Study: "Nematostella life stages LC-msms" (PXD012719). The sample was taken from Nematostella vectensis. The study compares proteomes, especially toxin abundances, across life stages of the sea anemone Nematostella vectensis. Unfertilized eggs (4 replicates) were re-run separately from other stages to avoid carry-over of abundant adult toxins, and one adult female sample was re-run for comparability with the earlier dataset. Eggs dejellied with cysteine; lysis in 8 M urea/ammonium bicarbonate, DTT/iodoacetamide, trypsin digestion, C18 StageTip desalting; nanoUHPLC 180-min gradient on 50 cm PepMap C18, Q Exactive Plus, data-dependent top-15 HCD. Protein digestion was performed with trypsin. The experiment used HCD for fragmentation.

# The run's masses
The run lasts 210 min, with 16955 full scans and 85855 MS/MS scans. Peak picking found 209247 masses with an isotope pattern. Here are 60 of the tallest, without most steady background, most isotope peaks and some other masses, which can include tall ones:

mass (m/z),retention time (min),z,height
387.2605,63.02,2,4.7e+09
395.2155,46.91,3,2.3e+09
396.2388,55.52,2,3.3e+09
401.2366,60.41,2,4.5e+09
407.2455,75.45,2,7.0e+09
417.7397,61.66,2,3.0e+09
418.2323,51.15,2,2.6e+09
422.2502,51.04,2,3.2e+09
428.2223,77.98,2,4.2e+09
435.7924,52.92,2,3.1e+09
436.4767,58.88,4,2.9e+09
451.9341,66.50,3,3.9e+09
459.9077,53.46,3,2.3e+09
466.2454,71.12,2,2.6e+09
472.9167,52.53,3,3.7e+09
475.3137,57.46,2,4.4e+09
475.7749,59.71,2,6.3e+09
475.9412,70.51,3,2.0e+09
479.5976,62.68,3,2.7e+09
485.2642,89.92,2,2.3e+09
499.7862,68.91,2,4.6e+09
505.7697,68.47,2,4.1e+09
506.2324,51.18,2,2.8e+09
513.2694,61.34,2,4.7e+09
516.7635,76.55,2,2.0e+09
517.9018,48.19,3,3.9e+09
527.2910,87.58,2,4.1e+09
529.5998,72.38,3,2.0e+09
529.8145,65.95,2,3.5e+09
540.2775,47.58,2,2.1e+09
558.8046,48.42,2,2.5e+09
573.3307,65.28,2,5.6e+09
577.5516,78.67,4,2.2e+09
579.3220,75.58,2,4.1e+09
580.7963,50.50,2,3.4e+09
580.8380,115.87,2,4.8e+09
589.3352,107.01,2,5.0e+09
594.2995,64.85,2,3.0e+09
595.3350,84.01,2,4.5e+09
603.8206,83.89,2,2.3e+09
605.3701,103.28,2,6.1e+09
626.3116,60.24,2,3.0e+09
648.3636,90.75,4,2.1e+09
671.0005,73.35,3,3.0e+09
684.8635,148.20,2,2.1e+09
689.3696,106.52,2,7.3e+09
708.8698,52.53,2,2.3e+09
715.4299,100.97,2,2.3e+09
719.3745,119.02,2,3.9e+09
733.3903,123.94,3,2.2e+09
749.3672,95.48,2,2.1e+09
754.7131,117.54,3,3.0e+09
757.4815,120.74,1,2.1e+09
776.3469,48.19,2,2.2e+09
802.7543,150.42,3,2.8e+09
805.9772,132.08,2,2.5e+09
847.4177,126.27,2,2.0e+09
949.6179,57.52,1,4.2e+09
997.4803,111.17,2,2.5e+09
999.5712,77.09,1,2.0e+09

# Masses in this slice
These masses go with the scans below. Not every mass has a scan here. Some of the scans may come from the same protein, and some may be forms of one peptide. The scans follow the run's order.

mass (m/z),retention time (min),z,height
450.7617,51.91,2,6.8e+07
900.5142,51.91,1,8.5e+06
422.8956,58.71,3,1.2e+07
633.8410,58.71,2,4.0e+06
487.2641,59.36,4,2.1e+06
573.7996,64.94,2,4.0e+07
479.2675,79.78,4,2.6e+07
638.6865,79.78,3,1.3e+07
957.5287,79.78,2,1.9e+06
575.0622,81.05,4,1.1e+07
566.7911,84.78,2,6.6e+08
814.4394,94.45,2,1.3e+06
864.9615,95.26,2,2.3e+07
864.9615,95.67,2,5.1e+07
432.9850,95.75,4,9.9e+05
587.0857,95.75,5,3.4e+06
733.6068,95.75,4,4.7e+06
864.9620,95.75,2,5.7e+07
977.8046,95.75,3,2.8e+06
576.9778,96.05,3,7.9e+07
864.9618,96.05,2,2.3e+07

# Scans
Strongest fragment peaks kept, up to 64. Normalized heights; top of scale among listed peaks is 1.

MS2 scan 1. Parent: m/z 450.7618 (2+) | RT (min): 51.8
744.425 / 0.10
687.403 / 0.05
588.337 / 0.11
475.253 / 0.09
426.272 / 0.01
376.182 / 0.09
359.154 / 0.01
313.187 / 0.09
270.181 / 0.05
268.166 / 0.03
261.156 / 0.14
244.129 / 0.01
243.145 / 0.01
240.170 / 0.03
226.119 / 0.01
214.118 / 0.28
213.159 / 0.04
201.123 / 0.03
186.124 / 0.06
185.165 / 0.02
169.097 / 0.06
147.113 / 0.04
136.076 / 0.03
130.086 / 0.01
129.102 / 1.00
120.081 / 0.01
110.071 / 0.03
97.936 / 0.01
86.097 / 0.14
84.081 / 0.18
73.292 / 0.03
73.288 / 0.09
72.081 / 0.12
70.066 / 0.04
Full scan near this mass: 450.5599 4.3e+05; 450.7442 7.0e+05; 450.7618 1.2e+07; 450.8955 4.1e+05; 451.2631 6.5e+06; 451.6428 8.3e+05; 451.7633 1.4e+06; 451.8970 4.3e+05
Likeliest peptide: (+57.02)-VGVLVDNK (confidence 0.90)
Protein: Vitellogenin (NEMVEDRAFT_v1g205229, A7S177)
Assignments:
mz,ion
147.113,y1
261.156,y2
376.182,y3
475.253,y4
588.337,y5
687.403,y6
744.425,y7
214.118,b2
313.187,b3
426.272,b4
130.086,y1-NH3
243.145,y2-H2O
244.129,y2-NH3
359.154,y3-NH3
129.102,a1
186.124,a2
185.165,internal VL-CO
213.159,internal VL
270.181,internal GVL
72.081,immonium V
84.081,immonium K-NH3
86.097,immonium L/I

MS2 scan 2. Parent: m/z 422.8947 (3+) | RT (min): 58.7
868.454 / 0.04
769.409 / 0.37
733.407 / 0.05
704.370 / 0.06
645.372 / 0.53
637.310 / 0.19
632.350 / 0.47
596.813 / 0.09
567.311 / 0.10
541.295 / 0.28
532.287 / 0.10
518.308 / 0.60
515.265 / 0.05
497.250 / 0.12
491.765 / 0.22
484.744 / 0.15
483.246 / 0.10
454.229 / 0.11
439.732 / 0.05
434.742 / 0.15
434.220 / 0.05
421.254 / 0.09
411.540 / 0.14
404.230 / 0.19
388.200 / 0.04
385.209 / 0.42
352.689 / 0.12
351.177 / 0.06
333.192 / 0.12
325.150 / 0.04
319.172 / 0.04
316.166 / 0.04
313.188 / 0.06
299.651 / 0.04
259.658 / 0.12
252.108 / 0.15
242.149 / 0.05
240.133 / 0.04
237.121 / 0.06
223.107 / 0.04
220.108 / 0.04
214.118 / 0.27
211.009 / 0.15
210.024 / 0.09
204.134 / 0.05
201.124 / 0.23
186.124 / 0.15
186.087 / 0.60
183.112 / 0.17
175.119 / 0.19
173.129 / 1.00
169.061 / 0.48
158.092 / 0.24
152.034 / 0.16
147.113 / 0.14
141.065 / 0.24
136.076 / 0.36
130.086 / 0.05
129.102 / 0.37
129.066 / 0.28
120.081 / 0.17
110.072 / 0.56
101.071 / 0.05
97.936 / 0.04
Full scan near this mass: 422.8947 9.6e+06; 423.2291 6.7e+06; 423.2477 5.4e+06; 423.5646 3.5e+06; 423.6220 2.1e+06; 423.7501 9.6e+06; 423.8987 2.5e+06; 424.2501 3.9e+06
Likeliest peptide: GQVNVHNPFVR (confidence 0.99)
Protein: Vitellogenin (NEMVEDRAFT_v1g205229, A7S177)
Assignments:
mz,ion
175.119,y1
421.254,y3
518.308,y4
259.658,y4^2
632.350,y5
769.409,y6
385.209,y6^2
434.742,y7^2
491.765,y8^2
541.295,y9^2
186.087,b2
497.250,b9^2
404.230,y3-NH3
483.246,y8-NH3^2
596.813,y10-NH3^2
169.061,b2-NH3
158.092,a2
186.124,internal VN-CO
214.118,internal VN
252.108,internal HN
313.188,internal VNV
351.177,internal NVH
101.071,immonium Q
110.072,immonium H
120.081,immonium F

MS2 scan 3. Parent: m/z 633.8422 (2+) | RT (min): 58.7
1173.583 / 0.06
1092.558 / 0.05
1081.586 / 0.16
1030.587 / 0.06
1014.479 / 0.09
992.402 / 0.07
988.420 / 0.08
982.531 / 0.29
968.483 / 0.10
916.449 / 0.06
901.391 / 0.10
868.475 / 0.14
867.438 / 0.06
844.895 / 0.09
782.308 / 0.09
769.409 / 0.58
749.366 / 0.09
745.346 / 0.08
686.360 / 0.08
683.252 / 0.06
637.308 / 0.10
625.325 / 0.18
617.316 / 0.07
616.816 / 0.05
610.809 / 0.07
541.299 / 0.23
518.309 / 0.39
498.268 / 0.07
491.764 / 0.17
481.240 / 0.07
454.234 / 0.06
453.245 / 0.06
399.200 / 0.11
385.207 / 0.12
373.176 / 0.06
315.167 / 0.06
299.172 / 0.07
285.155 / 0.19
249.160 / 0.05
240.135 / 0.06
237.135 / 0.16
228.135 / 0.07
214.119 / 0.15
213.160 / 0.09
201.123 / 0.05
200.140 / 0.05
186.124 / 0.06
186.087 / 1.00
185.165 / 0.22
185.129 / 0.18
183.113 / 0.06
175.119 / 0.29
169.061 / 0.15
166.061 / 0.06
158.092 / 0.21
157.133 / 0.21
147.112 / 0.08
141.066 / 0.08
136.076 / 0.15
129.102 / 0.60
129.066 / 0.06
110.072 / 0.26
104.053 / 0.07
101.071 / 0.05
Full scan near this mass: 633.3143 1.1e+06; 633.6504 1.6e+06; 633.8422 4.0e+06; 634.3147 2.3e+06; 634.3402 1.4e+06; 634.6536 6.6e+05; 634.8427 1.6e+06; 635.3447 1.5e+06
Same neutral mass as scan 2, in a different charge state and at about the same time. The peaks in common include that scan's b2, y1, y4, y6, y6^2, y8^2 and y9^2.
Likeliest peptide: GQVNVHNPFVR (confidence 0.99)
Protein: Vitellogenin (NEMVEDRAFT_v1g205229, A7S177)
Assignments:
mz,ion
175.119,y1
518.309,y4
769.409,y6
385.207,y6^2
868.475,y7
982.531,y8
491.764,y8^2
1081.586,y9
541.299,y9^2
186.087,b2
285.155,b3
399.200,b4
498.268,b5
749.366,b7
1092.558,b10
169.061,b2-NH3
481.240,b5-NH3
617.316,b6-H2O
158.092,a2
625.325,precursor-NH3^2
186.124,internal VN-CO
200.140,internal QV-CO
214.119,internal VN
228.135,internal QV
237.135,internal VH
101.071,immonium Q
110.072,immonium H

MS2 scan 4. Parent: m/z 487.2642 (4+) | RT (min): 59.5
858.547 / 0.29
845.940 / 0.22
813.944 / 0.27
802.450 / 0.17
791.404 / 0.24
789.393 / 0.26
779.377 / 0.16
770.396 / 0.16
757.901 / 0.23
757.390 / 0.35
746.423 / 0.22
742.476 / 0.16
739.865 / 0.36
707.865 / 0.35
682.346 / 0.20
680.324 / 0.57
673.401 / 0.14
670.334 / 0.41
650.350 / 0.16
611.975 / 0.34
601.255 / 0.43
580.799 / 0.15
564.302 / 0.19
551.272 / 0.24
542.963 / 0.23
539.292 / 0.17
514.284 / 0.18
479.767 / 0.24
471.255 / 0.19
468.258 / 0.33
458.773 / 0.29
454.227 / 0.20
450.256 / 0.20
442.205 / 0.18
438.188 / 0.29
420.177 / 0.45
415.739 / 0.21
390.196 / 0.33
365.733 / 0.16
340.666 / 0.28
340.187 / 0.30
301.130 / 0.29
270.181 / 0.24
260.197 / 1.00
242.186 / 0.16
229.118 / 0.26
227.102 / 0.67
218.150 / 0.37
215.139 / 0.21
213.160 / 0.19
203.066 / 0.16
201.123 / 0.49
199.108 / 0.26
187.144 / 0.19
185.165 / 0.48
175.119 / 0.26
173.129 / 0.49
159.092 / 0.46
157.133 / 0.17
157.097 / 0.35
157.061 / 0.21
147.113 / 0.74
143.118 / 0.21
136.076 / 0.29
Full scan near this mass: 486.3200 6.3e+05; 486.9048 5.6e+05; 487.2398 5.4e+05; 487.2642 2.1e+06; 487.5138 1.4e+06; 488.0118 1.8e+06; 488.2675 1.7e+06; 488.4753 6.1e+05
Likeliest peptide: VGVLVDNKM(+15.99)QM(+15.99)RPWLK (confidence 0.90)
Protein: Vitellogenin (NEMVEDRAFT_v1g205229, A7S177)
Assignments:
mz,ion
147.113,y1
260.197,y2
682.346,y10^2
739.865,y11^2
789.393,y12^2
845.940,y13^2
564.302,y13^3
157.097,b2
242.186,y2-H2O
650.350,y10-CH4SO^2
707.865,y11-CH4SO^2
813.944,y13-CH4SO^2
270.181,internal GVL
159.092,immonium W
Probable co-eluting peptide: HYHLLDPESYGK [z=3] - b2 301.130, b3 438.188, y4 454.227, b4 551.272, y6 680.324

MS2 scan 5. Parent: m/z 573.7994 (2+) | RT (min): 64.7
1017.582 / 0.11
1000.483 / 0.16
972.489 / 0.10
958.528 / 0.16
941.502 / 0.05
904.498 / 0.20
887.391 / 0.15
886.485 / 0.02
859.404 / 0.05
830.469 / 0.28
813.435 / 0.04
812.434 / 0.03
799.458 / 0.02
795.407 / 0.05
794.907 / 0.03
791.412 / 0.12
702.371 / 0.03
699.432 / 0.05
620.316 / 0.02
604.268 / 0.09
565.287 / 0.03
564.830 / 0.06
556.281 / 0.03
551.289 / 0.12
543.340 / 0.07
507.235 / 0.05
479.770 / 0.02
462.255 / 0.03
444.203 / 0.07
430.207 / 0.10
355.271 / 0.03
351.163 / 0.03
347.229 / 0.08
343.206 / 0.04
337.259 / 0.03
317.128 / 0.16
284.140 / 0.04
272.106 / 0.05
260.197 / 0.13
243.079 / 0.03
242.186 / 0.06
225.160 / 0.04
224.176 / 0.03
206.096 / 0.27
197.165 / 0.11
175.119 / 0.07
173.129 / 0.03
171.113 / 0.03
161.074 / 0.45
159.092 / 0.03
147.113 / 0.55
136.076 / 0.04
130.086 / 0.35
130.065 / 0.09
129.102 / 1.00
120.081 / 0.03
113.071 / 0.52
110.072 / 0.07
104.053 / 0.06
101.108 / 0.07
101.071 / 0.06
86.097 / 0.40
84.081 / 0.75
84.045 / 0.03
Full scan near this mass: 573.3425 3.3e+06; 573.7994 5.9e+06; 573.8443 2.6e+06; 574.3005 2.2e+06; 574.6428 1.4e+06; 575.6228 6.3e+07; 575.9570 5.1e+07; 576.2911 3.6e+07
Likeliest peptide: (+57.02)-MQMRPWLK (confidence 0.70) or M(+57.02)QMRPWLK (confidence 0.20)
Too few site-determining ions to place the modification firmly.
Protein: Vitellogenin (NEMVEDRAFT_v1g205229, A7S177)
Assignments for the leading candidate:
mz,ion
147.113,y1
260.197,y2
699.432,y5
830.469,y6
958.528,y7
479.770,y7^2
317.128,b2
604.268,b4
351.163,b5^2
444.203,b6^2
1000.483,b7
129.102,y1-H2O
130.086,y1-NH3
242.186,y2-H2O
813.435,y6-NH3
941.502,y7-NH3
161.074,a1
972.489,a7
565.287,precursor-NH3^2
284.140,internal PW
84.045,immonium Q-NH3
84.081,immonium K-NH3
86.097,immonium L/I
101.071,immonium Q
101.108,immonium K
104.053,immonium M
159.092,immonium W

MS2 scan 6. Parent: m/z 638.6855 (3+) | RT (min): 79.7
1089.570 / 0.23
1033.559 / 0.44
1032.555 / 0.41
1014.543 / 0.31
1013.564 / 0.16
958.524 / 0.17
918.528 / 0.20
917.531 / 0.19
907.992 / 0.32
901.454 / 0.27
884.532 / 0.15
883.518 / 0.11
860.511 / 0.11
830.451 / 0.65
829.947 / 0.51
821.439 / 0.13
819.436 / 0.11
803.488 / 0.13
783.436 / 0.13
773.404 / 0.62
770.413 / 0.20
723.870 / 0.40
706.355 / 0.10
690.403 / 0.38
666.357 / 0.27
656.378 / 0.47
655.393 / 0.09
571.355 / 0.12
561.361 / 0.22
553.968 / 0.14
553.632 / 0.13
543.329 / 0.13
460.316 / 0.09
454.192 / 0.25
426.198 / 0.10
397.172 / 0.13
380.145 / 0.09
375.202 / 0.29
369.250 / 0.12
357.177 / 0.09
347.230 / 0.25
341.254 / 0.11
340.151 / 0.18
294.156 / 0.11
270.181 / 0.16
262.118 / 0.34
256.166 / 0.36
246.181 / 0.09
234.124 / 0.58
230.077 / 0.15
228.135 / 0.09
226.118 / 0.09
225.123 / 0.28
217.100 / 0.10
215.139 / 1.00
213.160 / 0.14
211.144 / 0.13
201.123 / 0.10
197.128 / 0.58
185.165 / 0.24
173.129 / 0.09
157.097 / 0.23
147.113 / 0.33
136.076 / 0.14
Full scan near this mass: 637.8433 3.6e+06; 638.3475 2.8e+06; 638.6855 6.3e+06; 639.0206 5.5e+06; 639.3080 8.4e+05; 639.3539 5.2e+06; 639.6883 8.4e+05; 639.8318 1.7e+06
Compared with scan 4, this peptide measures about 31.99 Da lighter. Recurring here: that scan's b2 and y1. Shifted by that mass, divided by the ion's charge: scan 4's y10^2 to 666.357, y11^2 to 723.870, y12^2 to 773.404, y13^2 to 829.947, y13^3 to 553.632.
Likeliest peptide: VGVLVDNKMQMRPWLK (confidence 0.99)
Protein: Vitellogenin (NEMVEDRAFT_v1g205229, A7S177)
Assignments:
mz,ion
147.113,y1
543.329,y4
958.524,y7
1089.570,y8
666.357,y10^2
723.870,y11^2
773.404,y12^2
829.947,y13^2
553.632,y13^3
907.992,y15^2
157.097,b2
256.166,b3
369.250,b4
821.439,y13-NH3^2
341.254,a4
270.181,internal GVL
553.968,y13^3 iso1
830.451,y13^2 iso1
Probable co-eluting peptide: EIDGGLETITVK [z=2] - y2 246.181, y3 347.230, y4 460.316, y5 561.361, y6 690.403, y7 803.488, y8 860.511, y9 917.531, y10 1032.555

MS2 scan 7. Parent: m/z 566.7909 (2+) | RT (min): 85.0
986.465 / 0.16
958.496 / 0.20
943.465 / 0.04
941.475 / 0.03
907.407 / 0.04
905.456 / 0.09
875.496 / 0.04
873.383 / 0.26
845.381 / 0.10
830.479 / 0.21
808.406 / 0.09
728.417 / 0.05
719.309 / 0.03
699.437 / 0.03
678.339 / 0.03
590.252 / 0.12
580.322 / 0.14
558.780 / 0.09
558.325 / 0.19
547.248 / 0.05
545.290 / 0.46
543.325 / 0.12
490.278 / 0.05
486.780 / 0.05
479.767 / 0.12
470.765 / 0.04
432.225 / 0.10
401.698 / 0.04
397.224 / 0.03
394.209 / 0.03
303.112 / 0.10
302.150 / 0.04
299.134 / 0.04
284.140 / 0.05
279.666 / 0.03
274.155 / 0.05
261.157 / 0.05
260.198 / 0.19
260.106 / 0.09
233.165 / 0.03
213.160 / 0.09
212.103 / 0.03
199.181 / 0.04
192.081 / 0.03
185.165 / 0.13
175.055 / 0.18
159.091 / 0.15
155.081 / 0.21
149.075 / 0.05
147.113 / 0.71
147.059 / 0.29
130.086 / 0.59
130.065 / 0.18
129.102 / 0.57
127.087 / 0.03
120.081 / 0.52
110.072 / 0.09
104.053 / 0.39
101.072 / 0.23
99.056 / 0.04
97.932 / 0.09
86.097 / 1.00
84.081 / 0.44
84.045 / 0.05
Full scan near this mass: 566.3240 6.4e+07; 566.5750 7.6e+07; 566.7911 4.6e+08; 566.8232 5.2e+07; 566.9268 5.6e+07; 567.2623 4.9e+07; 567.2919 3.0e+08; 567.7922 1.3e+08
Likeliest peptide: (+43.01)-MQMRPWLK (confidence 0.85)
Protein: Vitellogenin (NEMVEDRAFT_v1g205229, A7S177)
Assignments:
mz,ion
147.113,y1
260.198,y2
543.325,y4
699.437,y5
830.479,y6
479.767,y7^2
175.055,b1
303.112,b2
590.252,b4
873.383,b6
986.465,b7
129.102,y1-H2O
130.086,y1-NH3
147.059,a1
260.106,internal QM
284.140,internal PW
397.224,internal PWL
84.045,immonium Q-NH3
84.081,immonium K-NH3
86.097,immonium L/I
101.072,immonium Q
104.053,immonium M
159.091,immonium W

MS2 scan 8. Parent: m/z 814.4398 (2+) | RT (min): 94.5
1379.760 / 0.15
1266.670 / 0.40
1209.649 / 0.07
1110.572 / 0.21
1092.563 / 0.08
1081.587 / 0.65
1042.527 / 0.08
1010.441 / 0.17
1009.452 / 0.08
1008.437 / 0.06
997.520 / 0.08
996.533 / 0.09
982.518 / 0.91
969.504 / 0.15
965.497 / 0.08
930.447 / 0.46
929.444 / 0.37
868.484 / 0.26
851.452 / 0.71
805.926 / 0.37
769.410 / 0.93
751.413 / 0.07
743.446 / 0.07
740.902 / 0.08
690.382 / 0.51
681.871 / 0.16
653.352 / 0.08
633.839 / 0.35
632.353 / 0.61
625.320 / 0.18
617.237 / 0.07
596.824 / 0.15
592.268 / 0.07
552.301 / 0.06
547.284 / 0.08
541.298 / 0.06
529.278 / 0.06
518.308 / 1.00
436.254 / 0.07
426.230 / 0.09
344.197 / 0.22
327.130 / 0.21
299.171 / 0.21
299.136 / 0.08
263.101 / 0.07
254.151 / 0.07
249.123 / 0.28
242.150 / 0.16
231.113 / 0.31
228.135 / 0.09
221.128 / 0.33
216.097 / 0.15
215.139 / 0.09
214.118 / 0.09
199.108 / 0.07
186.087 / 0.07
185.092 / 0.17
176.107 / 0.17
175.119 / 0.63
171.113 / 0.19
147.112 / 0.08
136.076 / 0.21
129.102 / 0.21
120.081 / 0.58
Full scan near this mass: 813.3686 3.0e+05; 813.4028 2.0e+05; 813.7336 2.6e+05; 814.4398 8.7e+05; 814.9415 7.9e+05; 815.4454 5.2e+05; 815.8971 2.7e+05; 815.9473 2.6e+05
Relative to scan 3, this peptide measures about 361.20 Da heavier. The peaks in common include that scan's y1, y4, y6, y7, y8, y9 and y9^2. Moved by the same mass: that scan's b2 to 547.284 (b5 here), b7 to 1110.572 (b10 here).
Likeliest peptide: FTLGQVNVHNPFVR (confidence 0.99)
Protein: Vitellogenin (NEMVEDRAFT_v1g205229, A7S177)
Assignments:
mz,ion
175.119,y1
518.308,y4
632.353,y5
769.410,y6
868.484,y7
982.518,y8
1081.587,y9
541.298,y9^2
1209.649,y10
1266.670,y11
633.839,y11^2
1379.760,y12
690.382,y12^2
740.902,y13^2
249.123,b2
547.284,b5
996.533,b9
1110.572,b10
851.452,y7-NH3
426.230,y7-NH3^2
965.497,y8-NH3
596.824,y10-NH3^2
625.320,y11-NH3^2
681.871,y12-NH3^2
231.113,b2-H2O
344.197,b3-H2O
529.278,b5-H2O
1092.563,b10-H2O
221.128,a2
805.926,precursor-NH3^2
171.113,internal LG
186.087,internal GQ
214.118,internal VN
215.139,internal TL
228.135,internal QV
299.171,internal LGQ
120.081,immonium F

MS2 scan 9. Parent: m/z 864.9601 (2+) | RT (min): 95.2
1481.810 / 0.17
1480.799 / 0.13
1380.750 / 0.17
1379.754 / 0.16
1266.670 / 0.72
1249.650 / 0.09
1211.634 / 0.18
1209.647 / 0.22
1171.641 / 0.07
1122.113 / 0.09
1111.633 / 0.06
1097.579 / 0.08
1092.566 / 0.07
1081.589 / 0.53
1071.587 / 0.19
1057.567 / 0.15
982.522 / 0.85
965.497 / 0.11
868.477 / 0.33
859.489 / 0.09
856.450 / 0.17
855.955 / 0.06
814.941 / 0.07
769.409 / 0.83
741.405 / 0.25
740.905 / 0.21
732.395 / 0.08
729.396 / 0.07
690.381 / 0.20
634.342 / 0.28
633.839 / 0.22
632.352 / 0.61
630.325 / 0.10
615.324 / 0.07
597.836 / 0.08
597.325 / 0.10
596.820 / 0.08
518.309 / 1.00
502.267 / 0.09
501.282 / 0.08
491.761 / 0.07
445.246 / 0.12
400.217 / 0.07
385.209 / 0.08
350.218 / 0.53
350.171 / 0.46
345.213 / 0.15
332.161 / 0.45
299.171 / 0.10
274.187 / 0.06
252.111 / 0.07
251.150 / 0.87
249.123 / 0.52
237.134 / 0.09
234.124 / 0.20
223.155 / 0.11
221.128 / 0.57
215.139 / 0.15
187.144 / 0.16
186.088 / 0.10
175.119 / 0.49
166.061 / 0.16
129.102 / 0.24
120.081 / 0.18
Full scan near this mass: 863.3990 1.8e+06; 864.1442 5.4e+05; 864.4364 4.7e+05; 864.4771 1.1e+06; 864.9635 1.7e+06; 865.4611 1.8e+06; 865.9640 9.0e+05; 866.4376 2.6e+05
Against scan 8, the neutral mass is about 101.04 Da heavier. The peaks in common include that scan's y8, y9, y10, y11, y11^2, y12, y12^2 and y13^2. Moved by the same mass: scan 8's b2 to 350.171 (b3 here), b9 to 1097.579 (b10 here).
Likeliest peptide: TFTLGQVNVHNPFVR (confidence 0.99)
Protein: Vitellogenin (NEMVEDRAFT_v1g205229, A7S177)
Assignments:
mz,ion
175.119,y1
274.187,y2
518.309,y4
632.352,y5
769.409,y6
868.477,y7
982.522,y8
491.761,y8^2
1081.589,y9
1209.647,y10
1266.670,y11
633.839,y11^2
1379.754,y12
690.381,y12^2
1480.799,y13
740.905,y13^2
249.123,b2
350.171,b3
1097.579,b10
501.282,y4-NH3
615.324,y5-NH3
965.497,y8-NH3
596.820,y10-NH3^2
1249.650,y11-NH3
732.395,y13-NH3^2
332.161,b3-H2O
445.246,b4-H2O
502.267,b5-H2O
630.325,b6-H2O
729.396,b7-H2O
221.128,a2
855.955,precursor-H2O^2
856.450,precursor-NH3^2
186.088,internal GQ
187.144,internal TL-CO
215.139,internal TL
237.134,internal VH
252.111,internal HN
299.171,internal LGQ
400.217,internal TLGQ
120.081,immonium F
597.325,y10-NH3^2 iso1
634.342,y11^2 iso1
741.405,y13^2 iso1
1380.750,y12 iso1
1481.810,y13 iso1

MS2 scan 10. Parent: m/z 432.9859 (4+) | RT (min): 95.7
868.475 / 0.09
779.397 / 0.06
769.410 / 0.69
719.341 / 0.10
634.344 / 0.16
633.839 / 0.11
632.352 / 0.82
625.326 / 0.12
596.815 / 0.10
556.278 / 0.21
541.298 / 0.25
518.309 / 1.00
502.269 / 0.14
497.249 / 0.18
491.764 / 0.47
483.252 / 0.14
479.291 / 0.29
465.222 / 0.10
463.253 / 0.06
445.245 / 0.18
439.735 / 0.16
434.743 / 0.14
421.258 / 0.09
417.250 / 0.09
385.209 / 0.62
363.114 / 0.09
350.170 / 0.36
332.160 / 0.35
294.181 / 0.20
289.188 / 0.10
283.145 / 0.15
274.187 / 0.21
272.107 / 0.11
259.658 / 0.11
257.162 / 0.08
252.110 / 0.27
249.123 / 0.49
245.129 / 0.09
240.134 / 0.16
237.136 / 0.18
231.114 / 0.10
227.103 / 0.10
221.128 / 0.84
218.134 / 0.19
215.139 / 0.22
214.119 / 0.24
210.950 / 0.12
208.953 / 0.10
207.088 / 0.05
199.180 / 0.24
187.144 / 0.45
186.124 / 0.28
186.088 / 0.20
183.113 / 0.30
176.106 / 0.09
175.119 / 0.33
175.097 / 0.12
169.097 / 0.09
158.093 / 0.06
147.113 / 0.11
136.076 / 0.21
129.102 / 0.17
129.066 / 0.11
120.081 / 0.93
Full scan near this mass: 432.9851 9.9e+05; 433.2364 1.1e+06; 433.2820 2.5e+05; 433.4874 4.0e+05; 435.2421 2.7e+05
The same neutral mass as scan 9, at another charge. The peaks in common include that scan's y1, y2, y4, y5, y6, y7, y8^2 and y11^2.
Likeliest peptide: TFTLGQVNVHNPFVR (confidence 0.99)
Protein: Vitellogenin (NEMVEDRAFT_v1g205229, A7S177)
Assignments:
mz,ion
175.119,y1
274.187,y2
421.258,y3
518.309,y4
259.658,y4^2
632.352,y5
769.410,y6
385.209,y6^2
868.475,y7
434.743,y7^2
491.764,y8^2
541.298,y9^2
633.839,y11^2
249.123,b2
350.170,b3
463.253,b4
158.093,y1-NH3
257.162,y2-NH3
483.252,y8-NH3^2
596.815,y10-NH3^2
625.326,y11-NH3^2
231.114,b2-H2O
332.160,b3-H2O
445.245,b4-H2O
502.269,b5-H2O
221.128,a2
186.088,internal GQ
186.124,internal VN-CO
187.144,internal TL-CO
214.119,internal VN
215.139,internal TL
237.136,internal VH
245.129,internal PF
252.110,internal HN
465.222,internal NVHN
120.081,immonium F
634.344,y11^2 iso1

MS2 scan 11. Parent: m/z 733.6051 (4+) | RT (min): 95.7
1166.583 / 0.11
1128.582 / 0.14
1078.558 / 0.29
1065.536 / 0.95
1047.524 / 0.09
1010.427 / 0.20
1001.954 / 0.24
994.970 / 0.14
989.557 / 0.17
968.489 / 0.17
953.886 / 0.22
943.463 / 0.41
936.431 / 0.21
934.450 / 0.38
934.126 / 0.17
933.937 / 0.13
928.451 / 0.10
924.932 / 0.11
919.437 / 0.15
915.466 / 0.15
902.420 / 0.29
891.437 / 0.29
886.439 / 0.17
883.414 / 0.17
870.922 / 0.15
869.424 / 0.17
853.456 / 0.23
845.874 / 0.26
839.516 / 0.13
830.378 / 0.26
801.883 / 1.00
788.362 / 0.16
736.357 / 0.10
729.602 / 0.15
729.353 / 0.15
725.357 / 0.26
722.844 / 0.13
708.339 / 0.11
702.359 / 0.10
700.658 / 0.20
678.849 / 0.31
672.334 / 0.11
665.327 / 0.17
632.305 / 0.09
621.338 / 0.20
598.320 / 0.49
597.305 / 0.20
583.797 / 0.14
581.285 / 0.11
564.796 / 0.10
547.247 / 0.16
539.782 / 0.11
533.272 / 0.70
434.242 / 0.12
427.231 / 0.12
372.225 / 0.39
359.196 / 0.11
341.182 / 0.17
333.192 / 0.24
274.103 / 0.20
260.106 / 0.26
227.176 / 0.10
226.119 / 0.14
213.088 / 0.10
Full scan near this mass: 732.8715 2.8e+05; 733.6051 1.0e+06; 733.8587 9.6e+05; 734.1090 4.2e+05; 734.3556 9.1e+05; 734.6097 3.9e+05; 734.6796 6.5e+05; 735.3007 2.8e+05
Likeliest peptide: MQMRPWLK(+57.02)IDMDYTPDKQYTWK (confidence 0.90)
Protein: Vitellogenin (NEMVEDRAFT_v1g205229, A7S177)
Assignments:
mz,ion
333.192,y2
434.242,y3
597.305,y4
725.357,y5
853.456,y6
427.231,y6^2
968.489,y7
1065.536,y8
533.272,y8^2
1166.583,y9
583.797,y9^2
665.327,y10^2
722.844,y11^2
788.362,y12^2
845.874,y13^2
902.420,y14^2
994.970,y15^2
891.437,y20^3
934.126,y21^3
260.106,b2
547.247,b4
830.378,b6
943.463,b7
1128.582,b8
564.796,b8^2
621.338,b9^2
678.849,b10^2
801.883,b12^2
883.414,b13^2
933.937,b14^2
736.357,b17^3
708.339,y5-NH3
1047.524,y8-H2O
924.932,b14-H2O^2
915.466,a7
729.353,precursor-NH3^4
213.088,internal PD
341.182,internal PDK
632.305,internal PDKQY
729.602,precursor-NH3^4 iso1

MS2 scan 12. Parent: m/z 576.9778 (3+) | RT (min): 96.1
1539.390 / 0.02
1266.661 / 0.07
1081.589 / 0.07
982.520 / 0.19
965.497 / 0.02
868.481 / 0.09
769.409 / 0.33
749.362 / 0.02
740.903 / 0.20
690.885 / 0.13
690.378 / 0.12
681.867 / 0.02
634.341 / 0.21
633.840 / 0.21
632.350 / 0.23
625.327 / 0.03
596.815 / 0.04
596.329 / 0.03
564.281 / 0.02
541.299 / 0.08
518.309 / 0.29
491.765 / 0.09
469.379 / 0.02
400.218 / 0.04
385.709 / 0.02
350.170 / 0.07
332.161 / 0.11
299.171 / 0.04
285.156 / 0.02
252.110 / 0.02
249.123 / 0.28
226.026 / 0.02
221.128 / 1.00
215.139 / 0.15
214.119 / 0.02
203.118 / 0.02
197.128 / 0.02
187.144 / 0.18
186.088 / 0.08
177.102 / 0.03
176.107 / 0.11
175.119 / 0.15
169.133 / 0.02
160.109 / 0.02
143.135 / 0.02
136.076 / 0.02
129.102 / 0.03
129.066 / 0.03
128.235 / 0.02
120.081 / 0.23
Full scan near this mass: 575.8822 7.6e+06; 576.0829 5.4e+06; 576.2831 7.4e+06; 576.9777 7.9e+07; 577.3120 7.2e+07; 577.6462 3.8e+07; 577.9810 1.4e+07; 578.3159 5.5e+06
Same neutral mass as scan 10, in a different charge state and at about the same time. Recurring here: that scan's y1, y4, y5, y6, y7, y8^2, y9^2 and y11^2.
Likeliest peptide: TFTLGQVNVHNPFVR (confidence 0.99)
Protein: Vitellogenin (NEMVEDRAFT_v1g205229, A7S177)
Assignments:
mz,ion
175.119,y1
518.309,y4
632.350,y5
769.409,y6
868.481,y7
982.520,y8
491.765,y8^2
1081.589,y9
541.299,y9^2
1266.661,y11
633.840,y11^2
690.378,y12^2
740.903,y13^2
249.123,b2
350.170,b3
965.497,y8-NH3
596.815,y10-NH3^2
625.327,y11-NH3^2
681.867,y12-NH3^2
332.161,b3-H2O
221.128,a2
186.088,internal GQ
187.144,internal TL-CO
197.128,internal TL-H2O
214.119,internal VN
215.139,internal TL
252.110,internal HN
285.156,internal GQV
299.171,internal LGQ
400.218,internal TLGQ
120.081,immonium F
634.341,y11^2 iso1
690.885,y12^2 iso1

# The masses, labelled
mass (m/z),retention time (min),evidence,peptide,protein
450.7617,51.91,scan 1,(+57.02)-VGVLVDNK,Vitellogenin (A7S177)
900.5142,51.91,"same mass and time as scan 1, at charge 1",(+57.02)-VGVLVDNK,Vitellogenin (A7S177)
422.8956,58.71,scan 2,GQVNVHNPFVR,Vitellogenin (A7S177)
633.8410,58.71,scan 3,GQVNVHNPFVR,Vitellogenin (A7S177)
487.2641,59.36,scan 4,VGVLVDNKM(+15.99)QM(+15.99)RPWLK,Vitellogenin (A7S177)
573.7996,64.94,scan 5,(+57.02)-MQMRPWLK (site uncertain),Vitellogenin (A7S177)
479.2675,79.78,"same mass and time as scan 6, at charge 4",VGVLVDNKMQMRPWLK,Vitellogenin (A7S177)
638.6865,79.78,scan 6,VGVLVDNKMQMRPWLK,Vitellogenin (A7S177)
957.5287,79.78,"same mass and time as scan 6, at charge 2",VGVLVDNKMQMRPWLK,Vitellogenin (A7S177)
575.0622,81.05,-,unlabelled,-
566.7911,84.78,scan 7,(+43.01)-MQMRPWLK,Vitellogenin (A7S177)
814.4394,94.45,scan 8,FTLGQVNVHNPFVR,Vitellogenin (A7S177)
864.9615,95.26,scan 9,TFTLGQVNVHNPFVR,Vitellogenin (A7S177)
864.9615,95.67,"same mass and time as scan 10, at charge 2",TFTLGQVNVHNPFVR,Vitellogenin (A7S177)
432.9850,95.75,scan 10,TFTLGQVNVHNPFVR,Vitellogenin (A7S177)
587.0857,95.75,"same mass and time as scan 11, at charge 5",MQMRPWLK(+57.02)IDMDYTPDKQYTWK,Vitellogenin (A7S177)
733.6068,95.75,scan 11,MQMRPWLK(+57.02)IDMDYTPDKQYTWK,Vitellogenin (A7S177)
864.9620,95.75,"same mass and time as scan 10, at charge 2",TFTLGQVNVHNPFVR,Vitellogenin (A7S177)
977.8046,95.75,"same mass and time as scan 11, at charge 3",MQMRPWLK(+57.02)IDMDYTPDKQYTWK,Vitellogenin (A7S177)
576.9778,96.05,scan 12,TFTLGQVNVHNPFVR,Vitellogenin (A7S177)
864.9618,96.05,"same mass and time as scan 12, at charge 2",TFTLGQVNVHNPFVR,Vitellogenin (A7S177)

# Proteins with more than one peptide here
- Scans 1, 2, 3, 4, 5, 6, 7, 8, 9, 10, 11 and 12: 7 peptides of Vitellogenin (NEMVEDRAFT_v1g205229, A7S177). These scans cover residues 964-1008 of its 1488 residues.